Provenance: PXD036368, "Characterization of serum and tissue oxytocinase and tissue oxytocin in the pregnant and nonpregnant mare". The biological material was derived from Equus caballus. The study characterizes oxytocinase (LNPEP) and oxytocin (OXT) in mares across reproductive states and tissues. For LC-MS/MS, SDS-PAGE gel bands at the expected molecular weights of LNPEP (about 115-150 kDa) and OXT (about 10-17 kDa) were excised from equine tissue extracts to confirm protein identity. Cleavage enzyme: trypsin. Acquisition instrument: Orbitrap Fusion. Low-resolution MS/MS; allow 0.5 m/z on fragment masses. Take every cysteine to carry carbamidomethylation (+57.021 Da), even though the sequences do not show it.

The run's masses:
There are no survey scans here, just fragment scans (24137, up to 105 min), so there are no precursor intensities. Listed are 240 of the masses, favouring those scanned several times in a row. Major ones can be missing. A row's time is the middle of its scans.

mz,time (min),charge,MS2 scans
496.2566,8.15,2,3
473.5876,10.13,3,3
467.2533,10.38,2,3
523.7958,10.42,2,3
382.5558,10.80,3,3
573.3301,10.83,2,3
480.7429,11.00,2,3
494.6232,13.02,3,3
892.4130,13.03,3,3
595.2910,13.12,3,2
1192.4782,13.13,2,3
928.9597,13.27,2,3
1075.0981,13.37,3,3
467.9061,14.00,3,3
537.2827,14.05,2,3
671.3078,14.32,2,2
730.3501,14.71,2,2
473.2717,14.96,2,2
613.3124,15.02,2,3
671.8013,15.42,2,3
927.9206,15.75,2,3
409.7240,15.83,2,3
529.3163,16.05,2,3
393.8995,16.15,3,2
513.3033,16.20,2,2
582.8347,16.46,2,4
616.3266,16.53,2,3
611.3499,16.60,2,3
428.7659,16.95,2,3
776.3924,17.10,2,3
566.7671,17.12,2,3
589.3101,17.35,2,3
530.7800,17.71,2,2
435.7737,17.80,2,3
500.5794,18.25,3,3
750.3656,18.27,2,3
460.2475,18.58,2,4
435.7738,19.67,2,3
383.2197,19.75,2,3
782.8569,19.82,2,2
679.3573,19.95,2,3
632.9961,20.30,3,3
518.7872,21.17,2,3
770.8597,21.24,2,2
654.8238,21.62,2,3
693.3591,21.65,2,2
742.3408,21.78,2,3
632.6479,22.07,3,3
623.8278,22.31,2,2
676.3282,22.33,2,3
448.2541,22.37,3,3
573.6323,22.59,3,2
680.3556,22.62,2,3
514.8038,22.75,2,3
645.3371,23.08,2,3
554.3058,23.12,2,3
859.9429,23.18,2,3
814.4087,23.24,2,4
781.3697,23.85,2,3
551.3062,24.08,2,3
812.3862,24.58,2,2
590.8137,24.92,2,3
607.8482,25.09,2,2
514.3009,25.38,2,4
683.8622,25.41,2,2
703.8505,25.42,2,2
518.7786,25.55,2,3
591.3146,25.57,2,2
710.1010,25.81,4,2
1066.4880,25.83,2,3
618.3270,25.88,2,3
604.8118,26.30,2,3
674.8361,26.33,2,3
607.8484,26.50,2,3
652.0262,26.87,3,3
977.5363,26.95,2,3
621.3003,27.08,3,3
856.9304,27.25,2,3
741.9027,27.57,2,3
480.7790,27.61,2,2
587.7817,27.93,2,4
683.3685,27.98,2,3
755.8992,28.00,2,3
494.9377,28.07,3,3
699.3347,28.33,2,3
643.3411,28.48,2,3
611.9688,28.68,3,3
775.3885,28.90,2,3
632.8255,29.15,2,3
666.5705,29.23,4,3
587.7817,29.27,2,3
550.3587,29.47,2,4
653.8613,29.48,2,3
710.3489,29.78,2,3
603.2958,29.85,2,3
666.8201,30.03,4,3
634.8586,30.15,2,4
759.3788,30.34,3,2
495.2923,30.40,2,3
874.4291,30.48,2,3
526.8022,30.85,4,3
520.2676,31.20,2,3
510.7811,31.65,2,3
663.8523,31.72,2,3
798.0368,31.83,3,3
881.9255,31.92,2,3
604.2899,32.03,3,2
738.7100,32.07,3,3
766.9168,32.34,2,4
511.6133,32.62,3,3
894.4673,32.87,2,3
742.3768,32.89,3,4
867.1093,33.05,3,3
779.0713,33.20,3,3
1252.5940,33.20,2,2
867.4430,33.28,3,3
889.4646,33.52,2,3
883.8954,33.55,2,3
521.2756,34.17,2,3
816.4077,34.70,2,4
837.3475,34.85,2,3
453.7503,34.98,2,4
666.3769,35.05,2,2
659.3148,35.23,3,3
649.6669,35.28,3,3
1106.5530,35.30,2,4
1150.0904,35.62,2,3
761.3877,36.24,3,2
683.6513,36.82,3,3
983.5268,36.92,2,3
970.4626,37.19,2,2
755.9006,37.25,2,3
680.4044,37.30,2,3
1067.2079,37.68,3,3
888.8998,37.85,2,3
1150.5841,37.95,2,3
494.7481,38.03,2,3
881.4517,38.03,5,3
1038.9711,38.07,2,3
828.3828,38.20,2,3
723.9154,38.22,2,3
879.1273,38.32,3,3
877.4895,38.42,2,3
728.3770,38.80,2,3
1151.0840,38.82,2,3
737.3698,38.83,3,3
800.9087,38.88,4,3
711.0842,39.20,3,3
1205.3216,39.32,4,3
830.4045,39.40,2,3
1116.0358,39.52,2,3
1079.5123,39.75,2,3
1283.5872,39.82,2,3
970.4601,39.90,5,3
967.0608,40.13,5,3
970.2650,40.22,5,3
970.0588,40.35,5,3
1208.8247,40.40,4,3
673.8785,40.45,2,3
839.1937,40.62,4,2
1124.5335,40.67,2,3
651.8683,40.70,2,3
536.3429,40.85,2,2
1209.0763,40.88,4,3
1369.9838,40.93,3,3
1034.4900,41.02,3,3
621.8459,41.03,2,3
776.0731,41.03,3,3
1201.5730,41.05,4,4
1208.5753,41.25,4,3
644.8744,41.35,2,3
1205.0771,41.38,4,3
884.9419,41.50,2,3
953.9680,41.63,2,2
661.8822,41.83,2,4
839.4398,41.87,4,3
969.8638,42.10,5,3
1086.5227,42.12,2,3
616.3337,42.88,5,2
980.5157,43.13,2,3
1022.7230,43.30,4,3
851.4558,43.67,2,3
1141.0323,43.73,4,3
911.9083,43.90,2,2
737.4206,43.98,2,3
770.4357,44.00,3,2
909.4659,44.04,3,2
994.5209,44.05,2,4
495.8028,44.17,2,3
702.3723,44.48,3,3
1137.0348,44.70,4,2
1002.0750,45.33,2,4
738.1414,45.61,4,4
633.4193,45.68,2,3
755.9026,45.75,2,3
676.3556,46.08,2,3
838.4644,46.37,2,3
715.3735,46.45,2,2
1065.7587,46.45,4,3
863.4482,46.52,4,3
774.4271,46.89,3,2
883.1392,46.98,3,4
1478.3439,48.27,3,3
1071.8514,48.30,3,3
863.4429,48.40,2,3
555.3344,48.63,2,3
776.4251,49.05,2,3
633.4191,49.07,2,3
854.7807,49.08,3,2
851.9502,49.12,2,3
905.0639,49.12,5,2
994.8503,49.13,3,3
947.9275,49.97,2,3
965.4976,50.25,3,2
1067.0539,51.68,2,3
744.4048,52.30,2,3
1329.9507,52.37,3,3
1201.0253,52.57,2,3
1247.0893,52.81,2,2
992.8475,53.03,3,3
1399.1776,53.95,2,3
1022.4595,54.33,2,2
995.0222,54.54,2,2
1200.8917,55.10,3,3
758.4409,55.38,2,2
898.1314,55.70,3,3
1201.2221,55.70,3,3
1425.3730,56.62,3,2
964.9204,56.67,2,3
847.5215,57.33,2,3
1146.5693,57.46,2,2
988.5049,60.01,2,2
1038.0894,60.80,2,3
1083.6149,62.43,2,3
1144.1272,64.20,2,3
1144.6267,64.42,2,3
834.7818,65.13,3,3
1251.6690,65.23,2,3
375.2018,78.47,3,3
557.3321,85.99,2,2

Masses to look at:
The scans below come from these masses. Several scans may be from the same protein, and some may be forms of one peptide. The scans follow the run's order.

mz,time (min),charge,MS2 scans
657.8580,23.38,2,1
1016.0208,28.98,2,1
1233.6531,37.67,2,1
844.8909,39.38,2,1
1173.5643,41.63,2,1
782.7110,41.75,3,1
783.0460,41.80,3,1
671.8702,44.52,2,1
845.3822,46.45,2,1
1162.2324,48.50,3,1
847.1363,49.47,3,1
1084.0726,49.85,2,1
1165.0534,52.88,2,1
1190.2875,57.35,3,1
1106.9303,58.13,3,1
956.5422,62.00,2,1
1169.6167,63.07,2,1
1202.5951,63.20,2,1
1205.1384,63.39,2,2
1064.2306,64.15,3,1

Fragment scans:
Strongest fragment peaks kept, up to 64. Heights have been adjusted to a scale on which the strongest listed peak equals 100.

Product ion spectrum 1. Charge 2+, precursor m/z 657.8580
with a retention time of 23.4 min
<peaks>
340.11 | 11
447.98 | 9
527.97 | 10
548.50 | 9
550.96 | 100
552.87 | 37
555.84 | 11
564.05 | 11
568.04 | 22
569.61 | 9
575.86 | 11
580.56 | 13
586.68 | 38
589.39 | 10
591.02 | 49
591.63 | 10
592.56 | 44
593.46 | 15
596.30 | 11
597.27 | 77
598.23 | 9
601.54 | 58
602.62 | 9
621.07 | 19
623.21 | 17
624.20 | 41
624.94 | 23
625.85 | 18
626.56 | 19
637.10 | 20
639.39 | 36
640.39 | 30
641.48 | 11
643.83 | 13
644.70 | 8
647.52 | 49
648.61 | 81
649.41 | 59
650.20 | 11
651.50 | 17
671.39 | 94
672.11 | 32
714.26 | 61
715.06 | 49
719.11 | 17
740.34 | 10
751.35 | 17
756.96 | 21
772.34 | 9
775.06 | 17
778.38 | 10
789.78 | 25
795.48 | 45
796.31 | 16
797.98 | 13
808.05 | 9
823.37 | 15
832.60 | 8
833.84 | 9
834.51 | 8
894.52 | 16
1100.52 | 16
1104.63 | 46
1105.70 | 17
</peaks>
Peptide: LPPLANLSM(ox)SQK
How sure: high, 90%
From: NADH-ubiquinone oxidoreductase chain 5 (MT-ND5, P48656)
Fragment assignments: 447.98 is y8++; 552.87 is y10++; 589.39 is b6-NH3; 596.30 is y5; 601.54 is y11++; 648.61 is prec-H2O++; 823.37 is y7; 894.52 is y8; 1104.63 is y10; 1105.70 is y10 isotope

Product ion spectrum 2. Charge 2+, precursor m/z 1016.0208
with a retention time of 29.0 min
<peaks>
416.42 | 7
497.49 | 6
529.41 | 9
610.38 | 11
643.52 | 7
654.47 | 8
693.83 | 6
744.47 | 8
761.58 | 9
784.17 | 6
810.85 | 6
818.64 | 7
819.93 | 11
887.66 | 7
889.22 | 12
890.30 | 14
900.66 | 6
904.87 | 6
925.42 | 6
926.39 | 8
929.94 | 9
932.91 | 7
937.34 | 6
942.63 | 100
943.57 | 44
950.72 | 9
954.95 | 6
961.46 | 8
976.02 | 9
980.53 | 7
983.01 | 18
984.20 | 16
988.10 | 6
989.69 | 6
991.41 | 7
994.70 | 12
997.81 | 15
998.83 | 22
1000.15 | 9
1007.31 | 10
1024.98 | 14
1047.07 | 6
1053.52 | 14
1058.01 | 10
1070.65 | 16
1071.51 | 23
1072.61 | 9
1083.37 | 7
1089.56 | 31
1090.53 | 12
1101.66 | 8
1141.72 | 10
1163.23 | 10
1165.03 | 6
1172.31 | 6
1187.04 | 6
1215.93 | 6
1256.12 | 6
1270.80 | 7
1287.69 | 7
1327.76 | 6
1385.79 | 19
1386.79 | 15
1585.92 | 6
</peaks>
Peptide: ASSSISIDEAQPTTNIQIR
How sure: very high, 99%
From: NSFL1 cofactor (NSFL1C, A0A9L0RE04)
Fragment assignments: 416.42 is y3; 529.41 is y4; 643.52 is y5; 744.47 is y6; 761.58 is b8; 942.63 is y8; 943.57 is y8 isotope; 961.46 is b10; 980.53 is y18++; 1007.31 is prec-H2O++; 1070.65 is y9; 1071.51 is b11-H2O; 1072.61 is b11-H2O isotope; 1089.56 is b11; 1090.53 is b11 isotope; 1141.72 is y10; 1270.80 is y11; 1287.69 is b13; 1385.79 is y12; 1386.79 is y12 isotope; 1585.92 is y14

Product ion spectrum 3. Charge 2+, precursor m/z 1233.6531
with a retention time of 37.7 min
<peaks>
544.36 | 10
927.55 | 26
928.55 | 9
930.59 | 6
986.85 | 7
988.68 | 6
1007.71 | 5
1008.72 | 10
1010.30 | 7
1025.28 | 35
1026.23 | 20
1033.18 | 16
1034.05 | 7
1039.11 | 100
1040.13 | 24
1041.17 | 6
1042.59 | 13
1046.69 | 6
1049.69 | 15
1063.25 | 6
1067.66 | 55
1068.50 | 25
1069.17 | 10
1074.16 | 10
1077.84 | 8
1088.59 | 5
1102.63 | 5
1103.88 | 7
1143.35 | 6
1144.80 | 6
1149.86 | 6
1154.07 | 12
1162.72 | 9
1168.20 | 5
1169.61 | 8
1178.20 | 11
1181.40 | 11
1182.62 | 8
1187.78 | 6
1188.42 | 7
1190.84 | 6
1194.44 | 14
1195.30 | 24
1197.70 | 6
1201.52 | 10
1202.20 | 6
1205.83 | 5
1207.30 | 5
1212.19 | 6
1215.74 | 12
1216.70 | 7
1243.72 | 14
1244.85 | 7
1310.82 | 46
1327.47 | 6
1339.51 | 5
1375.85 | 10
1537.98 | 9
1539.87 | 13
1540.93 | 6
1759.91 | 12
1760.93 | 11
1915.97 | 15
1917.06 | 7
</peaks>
Peptide: LPQLVGVSTSLQGGSN(deam)GAAAIGQPSR
How sure: high, 85%
Alternative assignments: something else (very low, 15%)
From: Beta-1,4-galactosyltransferase (B4GALT1, A0A3Q2HJJ4)
Fragment assignments: 544.36 is y5; 927.55 is y10; 928.55 is y10 isotope; 1042.59 is y11; 1067.66 is a11; 1168.20 is y25-H2O++; 1169.61 is y13-NH3; 1205.83 is b12-H2O; 1243.72 is y14; 1244.85 is y14 isotope; 1539.87 is b16; 1540.93 is b16 isotope; 1759.91 is y19; 1760.93 is y19 isotope; 1915.97 is y21; 1917.06 is y21 isotope

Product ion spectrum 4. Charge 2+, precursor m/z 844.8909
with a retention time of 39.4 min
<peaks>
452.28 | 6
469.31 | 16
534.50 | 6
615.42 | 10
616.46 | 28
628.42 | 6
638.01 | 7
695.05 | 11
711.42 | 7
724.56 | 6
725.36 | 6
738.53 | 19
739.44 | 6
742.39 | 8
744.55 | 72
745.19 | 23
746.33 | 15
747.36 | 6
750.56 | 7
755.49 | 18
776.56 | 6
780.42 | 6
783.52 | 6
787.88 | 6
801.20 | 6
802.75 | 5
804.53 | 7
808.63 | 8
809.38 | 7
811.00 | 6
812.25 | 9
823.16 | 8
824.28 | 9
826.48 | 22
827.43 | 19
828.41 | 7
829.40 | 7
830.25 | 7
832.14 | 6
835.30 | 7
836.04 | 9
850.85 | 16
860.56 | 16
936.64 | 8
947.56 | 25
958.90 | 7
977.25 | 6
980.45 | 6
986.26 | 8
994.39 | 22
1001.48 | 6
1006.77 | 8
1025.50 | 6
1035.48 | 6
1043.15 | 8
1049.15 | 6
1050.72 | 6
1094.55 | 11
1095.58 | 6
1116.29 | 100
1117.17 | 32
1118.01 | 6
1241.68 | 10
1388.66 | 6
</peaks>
Peptide: NGEFFM(ox)SPNDFVIR
How sure: very high, 99%
From: Electrogenic aspartate/glutamate antiporter SLC25A13, mitochondrial (SLC25A13, A0A3Q2KTP4)
Fragment assignments: 534.50 is y4; 695.05 is y11++; 725.36 is b6-NH3; 742.39 is b6; 829.40 is b7; 836.04 is prec-H2O++; 860.56 is y7; 947.56 is y8; 1094.55 is y9; 1095.58 is y9 isotope; 1241.68 is y10; 1388.66 is y11

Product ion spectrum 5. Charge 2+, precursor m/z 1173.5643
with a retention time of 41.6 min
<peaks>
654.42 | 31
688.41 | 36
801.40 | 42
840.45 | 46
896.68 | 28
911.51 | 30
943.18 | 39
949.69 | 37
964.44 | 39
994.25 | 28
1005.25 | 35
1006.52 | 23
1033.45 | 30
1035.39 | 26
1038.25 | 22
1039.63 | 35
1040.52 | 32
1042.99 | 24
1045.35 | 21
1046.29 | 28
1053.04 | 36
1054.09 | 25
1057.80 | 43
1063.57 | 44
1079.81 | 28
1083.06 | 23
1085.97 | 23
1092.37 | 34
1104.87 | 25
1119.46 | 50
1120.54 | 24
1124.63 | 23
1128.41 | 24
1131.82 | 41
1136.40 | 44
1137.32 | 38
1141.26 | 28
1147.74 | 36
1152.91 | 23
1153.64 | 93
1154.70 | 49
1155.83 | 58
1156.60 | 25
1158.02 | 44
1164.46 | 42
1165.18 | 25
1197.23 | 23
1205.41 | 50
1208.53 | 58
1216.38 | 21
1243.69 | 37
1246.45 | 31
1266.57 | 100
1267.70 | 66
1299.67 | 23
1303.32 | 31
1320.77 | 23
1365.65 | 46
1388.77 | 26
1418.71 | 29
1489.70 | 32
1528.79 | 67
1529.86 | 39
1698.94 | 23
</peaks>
Peptide: QQLDYGIYVINQAGEAM(ox)FNR
How sure: very high, 99%
From: a variant or close relative of Beta-1,4-galactosyltransferase (B4GALT1, A0A3Q2HJJ4)
Fragment assignments: 654.42 is y5; 688.41 is b6-NH3; 801.40 is b7-NH3; 840.45 is y7; 911.51 is y8; 964.44 is b8-NH3; 1039.63 is y9; 1063.57 is b9-NH3; 1153.64 is y10; 1154.70 is y10 isotope; 1164.46 is prec-H2O++; 1266.57 is y11; 1267.70 is y11 isotope; 1365.65 is y12; 1418.71 is b12-NH3; 1528.79 is y13; 1529.86 is y13 isotope; 1698.94 is y15

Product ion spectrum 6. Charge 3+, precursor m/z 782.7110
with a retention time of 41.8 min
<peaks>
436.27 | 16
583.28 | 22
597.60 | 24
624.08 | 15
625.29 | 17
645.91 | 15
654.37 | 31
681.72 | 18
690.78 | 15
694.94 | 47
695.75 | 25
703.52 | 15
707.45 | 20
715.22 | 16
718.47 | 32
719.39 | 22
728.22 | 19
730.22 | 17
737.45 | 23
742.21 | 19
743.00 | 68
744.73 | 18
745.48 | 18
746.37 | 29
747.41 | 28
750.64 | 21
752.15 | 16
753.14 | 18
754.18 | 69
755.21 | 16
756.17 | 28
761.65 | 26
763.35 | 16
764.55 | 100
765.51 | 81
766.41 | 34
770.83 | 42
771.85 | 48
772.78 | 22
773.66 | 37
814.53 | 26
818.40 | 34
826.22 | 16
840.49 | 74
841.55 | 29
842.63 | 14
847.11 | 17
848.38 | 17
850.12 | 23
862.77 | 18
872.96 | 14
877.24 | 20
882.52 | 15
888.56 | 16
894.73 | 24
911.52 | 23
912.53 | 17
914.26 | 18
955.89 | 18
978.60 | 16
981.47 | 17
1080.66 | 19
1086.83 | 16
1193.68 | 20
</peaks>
Same neutral mass as scan 5, at another charge and at about the same time. Shared peaks include scan 5's y5, y7 and y8.
Peptide: QQLDYGIYVINQAGEAM(ox)FNR
How sure: very high, 99%
From: a variant or close relative of Beta-1,4-galactosyltransferase (B4GALT1, A0A3Q2HJJ4)
Fragment assignments: 436.27 is y3; 583.28 is y4; 597.60 is b10++; 654.37 is y5; 718.47 is b12++; 754.18 is b13++; 773.66 is b14-H2O++; 818.40 is b7; 840.49 is y7; 841.55 is y7 isotope; 847.11 is b15++; 850.12 is y15++; 882.52 is b16++; 911.52 is y8; 912.53 is y8 isotope; 981.47 is b8; 1080.66 is b9; 1086.83 is b19++; 1193.68 is b10

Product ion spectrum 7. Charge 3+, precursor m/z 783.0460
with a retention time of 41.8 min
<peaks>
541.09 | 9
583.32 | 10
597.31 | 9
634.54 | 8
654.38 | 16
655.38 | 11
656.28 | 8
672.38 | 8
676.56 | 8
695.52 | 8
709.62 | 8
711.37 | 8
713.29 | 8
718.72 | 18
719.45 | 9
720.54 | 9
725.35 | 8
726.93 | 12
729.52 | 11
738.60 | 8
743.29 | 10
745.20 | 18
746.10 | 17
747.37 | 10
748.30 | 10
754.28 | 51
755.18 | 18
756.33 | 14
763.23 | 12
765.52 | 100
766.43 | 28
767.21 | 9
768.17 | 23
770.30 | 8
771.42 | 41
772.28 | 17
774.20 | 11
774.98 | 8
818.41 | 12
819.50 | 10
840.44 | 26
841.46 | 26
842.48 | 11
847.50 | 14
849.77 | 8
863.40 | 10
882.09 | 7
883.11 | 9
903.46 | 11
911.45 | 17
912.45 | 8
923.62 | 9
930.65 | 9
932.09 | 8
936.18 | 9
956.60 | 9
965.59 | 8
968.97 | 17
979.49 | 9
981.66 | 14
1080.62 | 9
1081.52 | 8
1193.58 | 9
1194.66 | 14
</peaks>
Peptide: QQLDYGIYVINQAGEAM(ox)FNR as its M+1 isotope
How sure: moderate, 75%
Alternative assignments: QQLDYGIYVIN(deam)QAGEAM(ox)FNR (very low, 10%); something else (very low, 15%)
The 1 Da shift has two readings: isotope or deamidation.
From: a variant or close relative of Beta-1,4-galactosyltransferase (B4GALT1, A0A3Q2HJJ4)
Fragment assignments, taking the likeliest candidate: 583.32 is y4; 597.31 is b10++; 654.38 is y5; 709.62 is b12-H2O++; 718.72 is b12++; 754.28 is b13++; 818.41 is b7; 840.44 is y7; 911.45 is y8; 912.45 is y8 isotope; 1080.62 is b9; 1081.52 is b9 isotope; 1193.58 is b10

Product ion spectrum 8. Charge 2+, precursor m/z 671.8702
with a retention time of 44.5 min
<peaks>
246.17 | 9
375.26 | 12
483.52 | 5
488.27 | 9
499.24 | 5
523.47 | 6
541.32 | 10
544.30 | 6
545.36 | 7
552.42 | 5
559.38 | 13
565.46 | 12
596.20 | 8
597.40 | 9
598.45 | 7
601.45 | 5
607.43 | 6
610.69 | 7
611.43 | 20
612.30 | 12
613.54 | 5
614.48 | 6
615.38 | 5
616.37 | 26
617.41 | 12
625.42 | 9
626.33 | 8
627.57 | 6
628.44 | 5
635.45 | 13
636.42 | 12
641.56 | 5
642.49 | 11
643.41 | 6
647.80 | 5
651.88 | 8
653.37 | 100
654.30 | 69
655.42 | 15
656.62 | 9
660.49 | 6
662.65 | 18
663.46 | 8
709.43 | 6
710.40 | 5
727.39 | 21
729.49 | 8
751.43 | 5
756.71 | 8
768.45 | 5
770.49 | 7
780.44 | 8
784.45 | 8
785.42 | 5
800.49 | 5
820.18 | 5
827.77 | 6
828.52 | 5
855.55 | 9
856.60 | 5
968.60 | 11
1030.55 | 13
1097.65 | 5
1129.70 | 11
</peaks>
Peptide: NVVTEALGALEAR
How sure: very high, 99%
From: Receptor expression-enhancing protein 6 (A0A3Q2HUQ2)
Fragment assignments: 246.17 is y2; 375.26 is y3; 488.27 is y4; 541.32 is y5-H2O; 559.38 is y5; 565.46 is y11++; 597.40 is b6-NH3; 614.48 is b6; 616.37 is y6; 617.41 is y6 isotope; 709.43 is b7-H2O; 727.39 is b7; 729.49 is y7; 784.45 is b8; 785.42 is b8 isotope; 800.49 is y8; 855.55 is b9; 856.60 is b9 isotope; 968.60 is b10; 1030.55 is y10; 1097.65 is b11; 1129.70 is y11

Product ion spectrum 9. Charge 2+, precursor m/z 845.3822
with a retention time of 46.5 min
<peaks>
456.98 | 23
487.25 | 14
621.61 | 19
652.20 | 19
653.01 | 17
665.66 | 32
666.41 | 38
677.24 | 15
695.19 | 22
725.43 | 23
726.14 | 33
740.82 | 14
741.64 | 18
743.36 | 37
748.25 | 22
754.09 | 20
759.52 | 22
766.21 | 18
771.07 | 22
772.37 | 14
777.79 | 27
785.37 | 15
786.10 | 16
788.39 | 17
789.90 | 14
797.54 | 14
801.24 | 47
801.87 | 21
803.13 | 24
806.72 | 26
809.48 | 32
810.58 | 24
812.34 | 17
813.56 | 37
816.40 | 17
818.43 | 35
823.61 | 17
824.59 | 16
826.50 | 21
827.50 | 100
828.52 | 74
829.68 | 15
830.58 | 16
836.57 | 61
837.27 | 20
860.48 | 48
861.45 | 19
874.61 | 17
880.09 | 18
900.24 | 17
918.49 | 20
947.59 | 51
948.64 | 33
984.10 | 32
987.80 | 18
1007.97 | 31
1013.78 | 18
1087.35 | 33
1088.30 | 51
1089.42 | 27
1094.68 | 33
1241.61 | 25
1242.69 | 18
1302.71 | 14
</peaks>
Compared with scan 4, this peptide measures about 0.98 Da heavier. Recurring here: scan 4's y7, y8, y9, y10 and y11++.
Peptide: N(deam)GEFFM(ox)SPNDFVIR
How sure: moderate, 65%
Alternative assignments: something else (very low, 35%)
From: Electrogenic aspartate/glutamate antiporter SLC25A13, mitochondrial (SLC25A13, A0A3Q2KTP4), if the peptide is right
Fragment assignments: 621.61 is y10++; 695.19 is y11++; 725.43 is b6-H2O; 743.36 is b6; 759.52 is y12++; 812.34 is b7-H2O; 830.58 is b7; 836.57 is prec-H2O++; 860.48 is y7; 861.45 is y7 isotope; 947.59 is y8; 948.64 is y8 isotope; 1094.68 is y9; 1241.61 is y10; 1242.69 is y10 isotope

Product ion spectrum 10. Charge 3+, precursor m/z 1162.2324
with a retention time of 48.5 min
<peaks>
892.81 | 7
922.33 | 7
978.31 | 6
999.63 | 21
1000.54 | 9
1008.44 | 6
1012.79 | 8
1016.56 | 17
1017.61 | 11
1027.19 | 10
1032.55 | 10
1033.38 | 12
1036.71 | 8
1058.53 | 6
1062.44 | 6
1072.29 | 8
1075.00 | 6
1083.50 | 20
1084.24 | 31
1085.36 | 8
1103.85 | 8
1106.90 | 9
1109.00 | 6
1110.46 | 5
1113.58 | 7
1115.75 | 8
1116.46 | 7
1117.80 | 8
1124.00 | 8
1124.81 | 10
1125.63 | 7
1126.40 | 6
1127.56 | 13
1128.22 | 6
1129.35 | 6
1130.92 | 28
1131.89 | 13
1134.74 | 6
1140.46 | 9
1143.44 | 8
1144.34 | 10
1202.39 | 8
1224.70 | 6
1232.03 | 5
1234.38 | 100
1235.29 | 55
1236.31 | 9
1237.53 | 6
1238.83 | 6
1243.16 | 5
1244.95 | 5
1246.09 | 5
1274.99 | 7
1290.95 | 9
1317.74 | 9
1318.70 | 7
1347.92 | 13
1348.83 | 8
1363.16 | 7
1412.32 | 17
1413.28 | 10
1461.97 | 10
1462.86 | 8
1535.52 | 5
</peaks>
Peptide: GGADLFVENLPGFPDNIRPSSSGGYWVGM(ox)ATVR as its M+2 isotope
How sure: low, 60%
Alternative assignments: GGADLFVENLPGFP(ox)DNIRPSSSGGYWVGMATVR as its M+2 isotope (very low, 15%); GGADLFVENLPGFPDNIRP(ox)SSSGGYWVGMATVR as its M+2 isotope (very low, 10%); something else (very low, 15%)
Localization is not certain.
From: Adipocyte plasma membrane-associated protein (APMAP, F7CSZ7)
Fragment assignments, taking the likeliest candidate: 1016.56 is b10; 1017.61 is b10 isotope; 1083.50 is y20++ or b21-H2O++; 1113.58 is b11; 1234.38 is y23++; 1290.95 is y24++; 1317.74 is b13; 1318.70 is b13 isotope; 1347.92 is y25++; 1412.32 is y26++; 1461.97 is y27++

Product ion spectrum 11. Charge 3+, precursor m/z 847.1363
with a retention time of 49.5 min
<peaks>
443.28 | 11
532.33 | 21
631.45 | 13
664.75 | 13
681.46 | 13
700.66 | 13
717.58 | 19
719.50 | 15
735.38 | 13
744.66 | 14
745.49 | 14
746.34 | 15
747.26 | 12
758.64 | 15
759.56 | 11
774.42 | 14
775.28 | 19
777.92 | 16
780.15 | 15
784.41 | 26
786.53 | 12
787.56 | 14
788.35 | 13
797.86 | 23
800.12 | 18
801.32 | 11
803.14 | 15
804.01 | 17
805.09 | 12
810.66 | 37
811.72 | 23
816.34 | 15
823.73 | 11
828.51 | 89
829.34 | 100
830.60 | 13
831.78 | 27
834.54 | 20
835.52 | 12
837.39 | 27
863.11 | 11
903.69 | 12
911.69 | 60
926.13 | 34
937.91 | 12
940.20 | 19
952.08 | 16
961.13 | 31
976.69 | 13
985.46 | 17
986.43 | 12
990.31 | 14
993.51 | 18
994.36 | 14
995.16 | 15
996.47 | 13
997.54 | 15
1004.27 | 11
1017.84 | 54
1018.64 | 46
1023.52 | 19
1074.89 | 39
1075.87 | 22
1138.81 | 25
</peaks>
Peptide: no reliable match

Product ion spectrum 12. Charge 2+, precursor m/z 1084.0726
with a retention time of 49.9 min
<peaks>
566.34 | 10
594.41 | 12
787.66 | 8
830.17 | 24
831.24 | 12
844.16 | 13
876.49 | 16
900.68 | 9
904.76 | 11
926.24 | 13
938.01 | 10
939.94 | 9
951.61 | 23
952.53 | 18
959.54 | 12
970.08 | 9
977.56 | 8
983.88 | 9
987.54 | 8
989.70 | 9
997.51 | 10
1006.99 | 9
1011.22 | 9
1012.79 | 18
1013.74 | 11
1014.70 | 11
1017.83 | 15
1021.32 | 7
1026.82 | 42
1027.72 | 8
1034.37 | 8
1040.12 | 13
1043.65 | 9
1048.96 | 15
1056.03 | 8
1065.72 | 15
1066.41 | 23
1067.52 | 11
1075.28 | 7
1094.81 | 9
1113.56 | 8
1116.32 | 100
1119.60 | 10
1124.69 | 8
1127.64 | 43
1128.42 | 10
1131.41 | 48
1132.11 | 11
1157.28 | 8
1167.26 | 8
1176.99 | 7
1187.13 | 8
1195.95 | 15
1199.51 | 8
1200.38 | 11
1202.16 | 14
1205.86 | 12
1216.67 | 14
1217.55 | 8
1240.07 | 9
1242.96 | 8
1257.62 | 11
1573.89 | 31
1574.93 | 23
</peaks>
Peptide: FGLYLPLFKPSASTSAAVSGGP
How sure: high, 90%
From: Electrogenic aspartate/glutamate antiporter SLC25A13, mitochondrial (SLC25A13, A0A3Q2KTP4)
Fragment assignments: 566.34 is a5; 594.41 is b5; 787.66 is y17++; 844.16 is y18++; 951.61 is b8; 1026.82 is b21++; 1075.28 is prec-H2O++; 1216.67 is y14; 1217.55 is y14 isotope; 1573.89 is y17; 1574.93 is y17 isotope

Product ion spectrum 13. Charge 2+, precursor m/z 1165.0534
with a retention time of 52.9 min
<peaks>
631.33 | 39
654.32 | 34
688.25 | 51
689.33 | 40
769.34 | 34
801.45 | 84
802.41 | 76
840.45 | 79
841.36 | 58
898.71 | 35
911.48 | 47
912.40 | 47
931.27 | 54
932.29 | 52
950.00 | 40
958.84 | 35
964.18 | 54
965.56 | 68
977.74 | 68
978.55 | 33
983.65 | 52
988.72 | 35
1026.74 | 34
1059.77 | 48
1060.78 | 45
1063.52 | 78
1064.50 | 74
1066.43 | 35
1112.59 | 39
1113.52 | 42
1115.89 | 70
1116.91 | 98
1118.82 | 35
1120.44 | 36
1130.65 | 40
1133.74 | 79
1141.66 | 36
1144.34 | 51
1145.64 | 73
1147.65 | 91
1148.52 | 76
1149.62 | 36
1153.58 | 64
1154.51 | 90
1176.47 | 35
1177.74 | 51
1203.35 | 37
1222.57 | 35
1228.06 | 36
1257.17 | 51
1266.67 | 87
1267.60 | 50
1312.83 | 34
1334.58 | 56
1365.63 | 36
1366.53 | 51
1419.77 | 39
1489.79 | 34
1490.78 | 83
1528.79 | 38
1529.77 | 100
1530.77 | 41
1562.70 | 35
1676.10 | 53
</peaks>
Relative to scan 6, the neutral mass is about 17.02 Da lighter. The peaks in common include that scan's y5, y7 and y8. Shifted by that mass: that scan's b7 to 801.45, b9 to 1063.52.
Peptide: (pyro)-QQLDYGIYVINQAGEAM(ox)FNR
How sure: very high, 99%
From: a variant or close relative of Beta-1,4-galactosyltransferase (B4GALT1, A0A3Q2HJJ4)
Fragment assignments: 631.33 is b5; 654.32 is y5; 688.25 is b6; 801.45 is b7; 840.45 is y7; 911.48 is y8; 1063.52 is b9; 1153.58 is y10; 1266.67 is y11; 1267.60 is y11 isotope; 1365.63 is y12; 1489.79 is b13; 1528.79 is y13

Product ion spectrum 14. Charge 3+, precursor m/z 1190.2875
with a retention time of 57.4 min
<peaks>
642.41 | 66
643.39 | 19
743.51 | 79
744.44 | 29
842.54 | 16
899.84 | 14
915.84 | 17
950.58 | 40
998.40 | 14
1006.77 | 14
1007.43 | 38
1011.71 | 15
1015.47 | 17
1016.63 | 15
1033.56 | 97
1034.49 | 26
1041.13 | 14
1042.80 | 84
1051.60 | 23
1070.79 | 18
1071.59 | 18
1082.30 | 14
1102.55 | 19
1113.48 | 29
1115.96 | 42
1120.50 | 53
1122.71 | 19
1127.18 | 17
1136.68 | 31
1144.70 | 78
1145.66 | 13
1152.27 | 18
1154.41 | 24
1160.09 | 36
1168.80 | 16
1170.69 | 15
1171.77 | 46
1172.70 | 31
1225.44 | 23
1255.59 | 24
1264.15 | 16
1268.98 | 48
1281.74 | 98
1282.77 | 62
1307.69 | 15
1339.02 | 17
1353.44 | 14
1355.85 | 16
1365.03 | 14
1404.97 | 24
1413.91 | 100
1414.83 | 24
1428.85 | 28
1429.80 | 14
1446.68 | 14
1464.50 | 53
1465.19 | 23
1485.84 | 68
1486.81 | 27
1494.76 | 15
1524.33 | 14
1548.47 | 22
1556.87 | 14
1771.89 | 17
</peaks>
Peptide: ASFANEDGQISPGSLLLAGAIAGM(ox)PAASLVTPADVIK
How sure: high, 90%
From: Electrogenic aspartate/glutamate antiporter SLC25A13, mitochondrial (SLC25A13, A0A3Q2KTP4)
Fragment assignments: 642.41 is y6; 643.39 is y6 isotope; 743.51 is y7; 744.44 is y7 isotope; 842.54 is y8; 899.84 is y19++; 950.58 is b20++; 1007.43 is b21++; 1015.47 is b10-H2O; 1033.56 is b10 or b22-H2O++; 1042.80 is b22++ or y10; 1102.55 is b11-H2O; 1120.50 is b11; 1144.70 is b24++; 1225.44 is y26++; 1264.15 is b27++; 1268.98 is y27++; 1281.74 is y13; 1282.77 is y13 isotope; 1307.69 is b28++; 1404.97 is b30-H2O++; 1413.91 is b30++; 1428.85 is y14; 1429.80 is y14 isotope; 1446.68 is a15; 1464.50 is b31++; 1485.84 is y15; 1486.81 is y15 isotope; 1548.47 is b33++; 1556.87 is y16; 1771.89 is b18

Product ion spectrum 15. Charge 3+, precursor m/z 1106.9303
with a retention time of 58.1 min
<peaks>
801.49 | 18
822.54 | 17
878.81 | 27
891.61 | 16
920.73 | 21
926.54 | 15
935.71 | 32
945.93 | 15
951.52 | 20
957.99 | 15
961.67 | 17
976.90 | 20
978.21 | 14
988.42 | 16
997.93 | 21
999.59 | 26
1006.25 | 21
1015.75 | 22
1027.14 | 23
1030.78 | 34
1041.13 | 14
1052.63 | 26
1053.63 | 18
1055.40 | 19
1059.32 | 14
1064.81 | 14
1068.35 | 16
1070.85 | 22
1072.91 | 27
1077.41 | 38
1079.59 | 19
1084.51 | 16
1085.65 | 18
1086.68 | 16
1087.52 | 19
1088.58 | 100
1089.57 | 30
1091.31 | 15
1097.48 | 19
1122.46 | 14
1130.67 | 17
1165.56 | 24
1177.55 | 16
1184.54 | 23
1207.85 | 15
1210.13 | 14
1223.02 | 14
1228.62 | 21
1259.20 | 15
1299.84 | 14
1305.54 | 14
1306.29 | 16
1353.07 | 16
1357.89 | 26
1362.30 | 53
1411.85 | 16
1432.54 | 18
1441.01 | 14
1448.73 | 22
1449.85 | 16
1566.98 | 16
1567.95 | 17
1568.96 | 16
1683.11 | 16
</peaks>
Peptide: KIITGGVQDLGDITTLEDPSVITEILSAYQK as its M+1 isotope
How sure: moderate, 80%
Alternative assignments: something else (very low, 20%)
From: Acetyl-coenzyme A synthetase (ACSS1, A0A3Q2GZH4), if the peptide is right
Fragment assignments: 822.54 is y7; 935.71 is b18++; 951.52 is y8; 1052.63 is y9; 1053.63 is y9 isotope; 1077.41 is b21++; 1165.56 is y10; 1305.54 is b25++; 1411.85 is b14; 1441.01 is b28++; 1448.73 is y13; 1449.85 is y13 isotope

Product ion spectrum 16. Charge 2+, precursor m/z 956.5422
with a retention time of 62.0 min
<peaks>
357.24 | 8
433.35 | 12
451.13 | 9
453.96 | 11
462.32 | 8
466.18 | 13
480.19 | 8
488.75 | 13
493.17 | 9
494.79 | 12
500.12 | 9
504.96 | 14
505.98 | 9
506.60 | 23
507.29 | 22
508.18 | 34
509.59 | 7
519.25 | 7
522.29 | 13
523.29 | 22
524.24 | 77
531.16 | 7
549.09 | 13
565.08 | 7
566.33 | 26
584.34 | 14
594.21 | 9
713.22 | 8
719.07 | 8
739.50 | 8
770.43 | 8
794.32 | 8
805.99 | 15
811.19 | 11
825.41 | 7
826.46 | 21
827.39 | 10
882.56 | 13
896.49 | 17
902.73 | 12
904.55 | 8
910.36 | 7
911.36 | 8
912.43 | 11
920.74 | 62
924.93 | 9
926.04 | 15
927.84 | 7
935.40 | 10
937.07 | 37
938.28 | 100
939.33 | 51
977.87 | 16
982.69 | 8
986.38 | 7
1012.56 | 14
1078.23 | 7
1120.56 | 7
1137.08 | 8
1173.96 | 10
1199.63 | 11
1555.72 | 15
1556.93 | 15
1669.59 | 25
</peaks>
Peptide: SASLLLDSIWLENILPK
How sure: high, 90%
From: NADH-ubiquinone oxidoreductase chain 5 (MT-ND5, P48656)
Fragment assignments: 357.24 is y3; 566.33 is y5-H2O; 584.34 is y5; 713.22 is y6; 770.43 is b8-NH3; 826.46 is y7; 827.39 is y7 isotope; 882.56 is b9-H2O; 1012.56 is y8; 1199.63 is b11; 1555.72 is b14

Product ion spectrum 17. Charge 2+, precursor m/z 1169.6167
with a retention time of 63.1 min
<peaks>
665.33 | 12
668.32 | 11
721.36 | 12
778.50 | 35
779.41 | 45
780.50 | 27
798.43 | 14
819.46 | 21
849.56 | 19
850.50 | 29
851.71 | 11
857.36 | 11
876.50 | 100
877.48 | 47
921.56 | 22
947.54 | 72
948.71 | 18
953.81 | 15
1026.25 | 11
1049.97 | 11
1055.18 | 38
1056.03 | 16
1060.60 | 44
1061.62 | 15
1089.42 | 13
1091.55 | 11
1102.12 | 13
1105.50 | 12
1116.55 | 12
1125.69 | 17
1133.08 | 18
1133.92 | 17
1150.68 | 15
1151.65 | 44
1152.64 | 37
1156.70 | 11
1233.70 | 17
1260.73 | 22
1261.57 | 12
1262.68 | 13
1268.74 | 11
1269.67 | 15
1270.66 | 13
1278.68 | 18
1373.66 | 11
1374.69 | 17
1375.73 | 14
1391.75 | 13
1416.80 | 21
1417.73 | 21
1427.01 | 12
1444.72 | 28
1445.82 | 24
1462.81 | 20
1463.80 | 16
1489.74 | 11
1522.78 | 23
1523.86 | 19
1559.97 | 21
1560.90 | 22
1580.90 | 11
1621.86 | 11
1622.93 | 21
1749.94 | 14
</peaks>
Peptide: GTAPYVQVFDSLLAGPVAEYLK
How sure: high, 90%
From: Adenylyl cyclase-associated protein (A0A9L0R5P4)
Fragment assignments: 798.43 is b8-H2O; 819.46 is y7; 876.50 is y8; 877.48 is y8 isotope; 947.54 is y9; 948.71 is y9 isotope; 1055.18 is y19++; 1060.60 is y10; 1061.62 is y10 isotope; 1156.70 is y11-NH3; 1260.73 is y12; 1278.68 is b12; 1373.66 is b13-H2O; 1374.69 is b13-NH3; 1375.73 is y13; 1391.75 is b13; 1444.72 is b14-H2O; 1445.82 is b14-H2O isotope; 1462.81 is b14; 1463.80 is b14 isotope; 1522.78 is y14; 1523.86 is y14 isotope; 1621.86 is y15; 1749.94 is y16

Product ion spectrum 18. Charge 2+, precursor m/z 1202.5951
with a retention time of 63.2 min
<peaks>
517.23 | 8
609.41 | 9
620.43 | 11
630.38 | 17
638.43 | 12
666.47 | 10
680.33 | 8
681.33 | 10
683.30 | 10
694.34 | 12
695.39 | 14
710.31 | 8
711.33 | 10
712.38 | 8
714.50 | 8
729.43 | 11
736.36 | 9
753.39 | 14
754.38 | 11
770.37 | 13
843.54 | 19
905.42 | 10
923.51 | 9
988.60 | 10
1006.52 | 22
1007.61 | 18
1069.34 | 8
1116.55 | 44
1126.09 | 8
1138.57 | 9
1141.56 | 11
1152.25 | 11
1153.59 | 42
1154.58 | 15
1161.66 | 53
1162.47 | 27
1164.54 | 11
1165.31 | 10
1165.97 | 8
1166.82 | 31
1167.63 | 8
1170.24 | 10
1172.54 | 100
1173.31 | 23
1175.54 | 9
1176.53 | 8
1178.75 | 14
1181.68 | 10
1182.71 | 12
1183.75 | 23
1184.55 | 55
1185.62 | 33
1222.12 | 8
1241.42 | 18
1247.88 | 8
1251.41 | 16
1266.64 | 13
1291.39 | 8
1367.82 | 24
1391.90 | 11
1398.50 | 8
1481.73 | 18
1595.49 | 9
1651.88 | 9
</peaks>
Peptide: ETM(ox)FLDGLNTLFYNVLDVQR
How sure: very high, 99%
From: Beta-1,4-galactosyltransferase (B4GALT1, A0A3Q2HJJ4)
Fragment assignments: 517.23 is y4; 630.38 is y5; 729.43 is y6; 753.39 is b6; 843.54 is y7; 905.42 is b8-H2O; 923.51 is b8; 1006.52 is y8; 1007.61 is y8 isotope; 1138.57 is b10; 1153.59 is y9; 1154.58 is y9 isotope; 1266.64 is y10; 1367.82 is y11; 1481.73 is y12; 1651.88 is y14

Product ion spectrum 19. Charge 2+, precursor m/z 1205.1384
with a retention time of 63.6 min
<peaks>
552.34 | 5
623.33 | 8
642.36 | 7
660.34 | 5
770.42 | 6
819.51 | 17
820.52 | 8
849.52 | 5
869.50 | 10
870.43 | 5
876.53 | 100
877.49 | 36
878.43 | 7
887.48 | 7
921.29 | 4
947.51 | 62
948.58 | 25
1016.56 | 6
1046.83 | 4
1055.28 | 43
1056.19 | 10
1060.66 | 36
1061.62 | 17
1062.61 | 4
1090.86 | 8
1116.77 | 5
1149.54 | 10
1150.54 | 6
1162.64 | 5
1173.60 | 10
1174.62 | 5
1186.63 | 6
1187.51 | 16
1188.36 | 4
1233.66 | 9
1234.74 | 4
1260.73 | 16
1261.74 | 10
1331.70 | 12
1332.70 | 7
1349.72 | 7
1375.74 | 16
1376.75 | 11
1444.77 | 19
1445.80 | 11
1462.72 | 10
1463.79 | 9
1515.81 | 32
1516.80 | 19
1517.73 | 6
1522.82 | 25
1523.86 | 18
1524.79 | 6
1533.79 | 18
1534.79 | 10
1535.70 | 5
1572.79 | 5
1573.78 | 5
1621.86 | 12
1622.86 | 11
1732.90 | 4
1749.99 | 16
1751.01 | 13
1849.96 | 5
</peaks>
Relative to scan 17, this peptide measures about 71.04 Da heavier. Recurring here: scan 17's y9, y10, y12, y13, y14, y15, y16 and y19++. Moved by the same mass: scan 17's b12 to 1349.72 (b13 here), b13 to 1462.72 (b14 here), b14 to 1533.79 (b15 here).
Peptide: AGTAPYVQVFDSLLAGPVAEYLK
How sure: very high, 99%
From: Adenylyl cyclase-associated protein (A0A9L0R5P4)
Fragment assignments: 552.34 is y4; 623.33 is y5; 642.36 is b7-H2O; 660.34 is b7; 770.42 is b8-H2O; 819.51 is y7; 820.52 is y7 isotope; 869.50 is b9-H2O; 876.53 is y8; 877.49 is y8 isotope; 887.48 is b9; 947.51 is y9; 948.58 is y9 isotope; 1016.56 is b10-H2O; 1055.28 is y19++; 1060.66 is y10; 1061.62 is y10 isotope; 1090.86 is y20++; 1149.54 is b11; 1150.54 is b11 isotope; 1173.60 is y11; 1174.62 is y11 isotope; 1260.73 is y12; 1261.74 is y12 isotope; 1331.70 is b13-H2O; 1349.72 is b13; 1375.74 is y13; 1376.75 is y13 isotope; 1444.77 is b14-H2O; 1445.80 is b14-H2O isotope; 1462.72 is b14; 1463.79 is b14 isotope; 1515.81 is b15-H2O; 1522.82 is y14; 1523.86 is y14 isotope; 1533.79 is b15; 1534.79 is b15 isotope; 1572.79 is b16-H2O; 1621.86 is y15; 1622.86 is y15 isotope; 1732.90 is y16-NH3; 1749.99 is y16; 1751.01 is y16 isotope

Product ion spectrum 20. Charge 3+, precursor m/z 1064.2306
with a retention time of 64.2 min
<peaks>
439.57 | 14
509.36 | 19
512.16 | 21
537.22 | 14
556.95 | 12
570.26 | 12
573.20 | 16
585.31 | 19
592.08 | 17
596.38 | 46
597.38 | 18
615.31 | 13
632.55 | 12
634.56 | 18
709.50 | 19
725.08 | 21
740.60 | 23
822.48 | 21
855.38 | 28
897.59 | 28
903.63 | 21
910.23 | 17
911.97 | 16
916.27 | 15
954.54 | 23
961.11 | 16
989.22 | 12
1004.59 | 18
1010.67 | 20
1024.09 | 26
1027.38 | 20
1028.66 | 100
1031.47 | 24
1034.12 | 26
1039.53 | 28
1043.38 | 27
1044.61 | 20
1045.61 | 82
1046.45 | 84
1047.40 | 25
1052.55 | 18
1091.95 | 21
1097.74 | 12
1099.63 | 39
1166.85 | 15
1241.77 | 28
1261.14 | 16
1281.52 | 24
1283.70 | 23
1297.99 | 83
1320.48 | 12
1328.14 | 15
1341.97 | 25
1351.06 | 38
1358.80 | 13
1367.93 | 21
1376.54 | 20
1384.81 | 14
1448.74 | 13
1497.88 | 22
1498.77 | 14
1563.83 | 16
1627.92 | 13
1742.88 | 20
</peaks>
Peptide: IITGGVQDLGDITTLEDPSVITEILSAYQK as its M+1 isotope
How sure: very high, 99%
From: Acetyl-coenzyme A synthetase (ACSS1, A0A3Q2GZH4)
Fragment assignments: 509.36 is y4; 596.38 is y5; 597.38 is y5 isotope; 709.50 is y6; 725.08 is y13++; 740.60 is b15-H2O++; 822.48 is y7; 897.59 is b9; 903.63 is y16++; 954.54 is b10; 1052.55 is y9 or b11-NH3; 1261.14 is y23++; 1283.70 is b13; 1297.99 is b25++; 1367.93 is b27-H2O++; 1384.81 is b14; 1448.74 is y13; 1497.88 is b15; 1498.77 is b15 isotope; 1563.83 is y14

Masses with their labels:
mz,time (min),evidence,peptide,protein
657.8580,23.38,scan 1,LPPLANLSM(ox)SQK,MT-ND5
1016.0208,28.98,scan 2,ASSSISIDEAQPTTNIQIR,NSFL1C
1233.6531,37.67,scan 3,LPQLVGVSTSLQGGSN(deam)GAAAIGQPSR,B4GALT1
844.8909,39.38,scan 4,NGEFFM(ox)SPNDFVIR,SLC25A13
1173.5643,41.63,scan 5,QQLDYGIYVINQAGEAM(ox)FNR,a variant or close relative of B4GALT1
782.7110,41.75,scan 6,QQLDYGIYVINQAGEAM(ox)FNR,a variant or close relative of B4GALT1
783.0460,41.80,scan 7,QQLDYGIYVINQAGEAM(ox)FNR as its M+1 isotope (uncertain),a variant or close relative of B4GALT1
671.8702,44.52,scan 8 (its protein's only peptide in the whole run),NVVTEALGALEAR,Receptor expression-enhancing protein 6 (A0A3Q2HUQ2) (rests on one peptide)
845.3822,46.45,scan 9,N(deam)GEFFM(ox)SPNDFVIR (uncertain),"SLC25A13, if the peptide is right"
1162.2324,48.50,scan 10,GGADLFVENLPGFPDNIRPSSSGGYWVGM(ox)ATVR as its M+2 isotope (site uncertain),APMAP
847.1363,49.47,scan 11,not assigned,-
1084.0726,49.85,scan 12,FGLYLPLFKPSASTSAAVSGGP,SLC25A13
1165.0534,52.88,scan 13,(pyro)-QQLDYGIYVINQAGEAM(ox)FNR,a variant or close relative of B4GALT1
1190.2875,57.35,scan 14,ASFANEDGQISPGSLLLAGAIAGM(ox)PAASLVTPADVIK,SLC25A13
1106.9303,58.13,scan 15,KIITGGVQDLGDITTLEDPSVITEILSAYQK as its M+1 isotope (uncertain),"ACSS1, if the peptide is right"
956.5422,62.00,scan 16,SASLLLDSIWLENILPK,MT-ND5
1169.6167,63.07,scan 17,GTAPYVQVFDSLLAGPVAEYLK,Adenylyl cyclase-associated protein (A0A9L0R5P4)
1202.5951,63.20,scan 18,ETM(ox)FLDGLNTLFYNVLDVQR,B4GALT1
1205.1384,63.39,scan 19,AGTAPYVQVFDSLLAGPVAEYLK,Adenylyl cyclase-associated protein (A0A9L0R5P4)
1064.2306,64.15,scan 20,IITGGVQDLGDITTLEDPSVITEILSAYQK as its M+1 isotope,ACSS1

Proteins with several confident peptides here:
- Scans 1 and 16: 2 peptides of NADH-ubiquinone oxidoreductase chain 5 (MT-ND5, P48656). These scans cover residues 534-562 of its 604 residues.
- Scans 3, 5, 6, 7, 13 and 18: 3 peptides of Beta-1,4-galactosyltransferase (B4GALT1, A0A3Q2HJJ4) or of its close relatives.
- Scans 4, 12 and 14: 3 peptides of Electrogenic aspartate/glutamate antiporter SLC25A13, mitochondrial (SLC25A13, A0A3Q2KTP4). These scans cover residues 30-43, 521-557 and 666-687 of its 687 residues. Scan 9 may belong here too.
- Scans 17 and 19: 2 peptides of Adenylyl cyclase-associated protein (A0A9L0R5P4). These scans cover residues 55-77 of its 492 residues.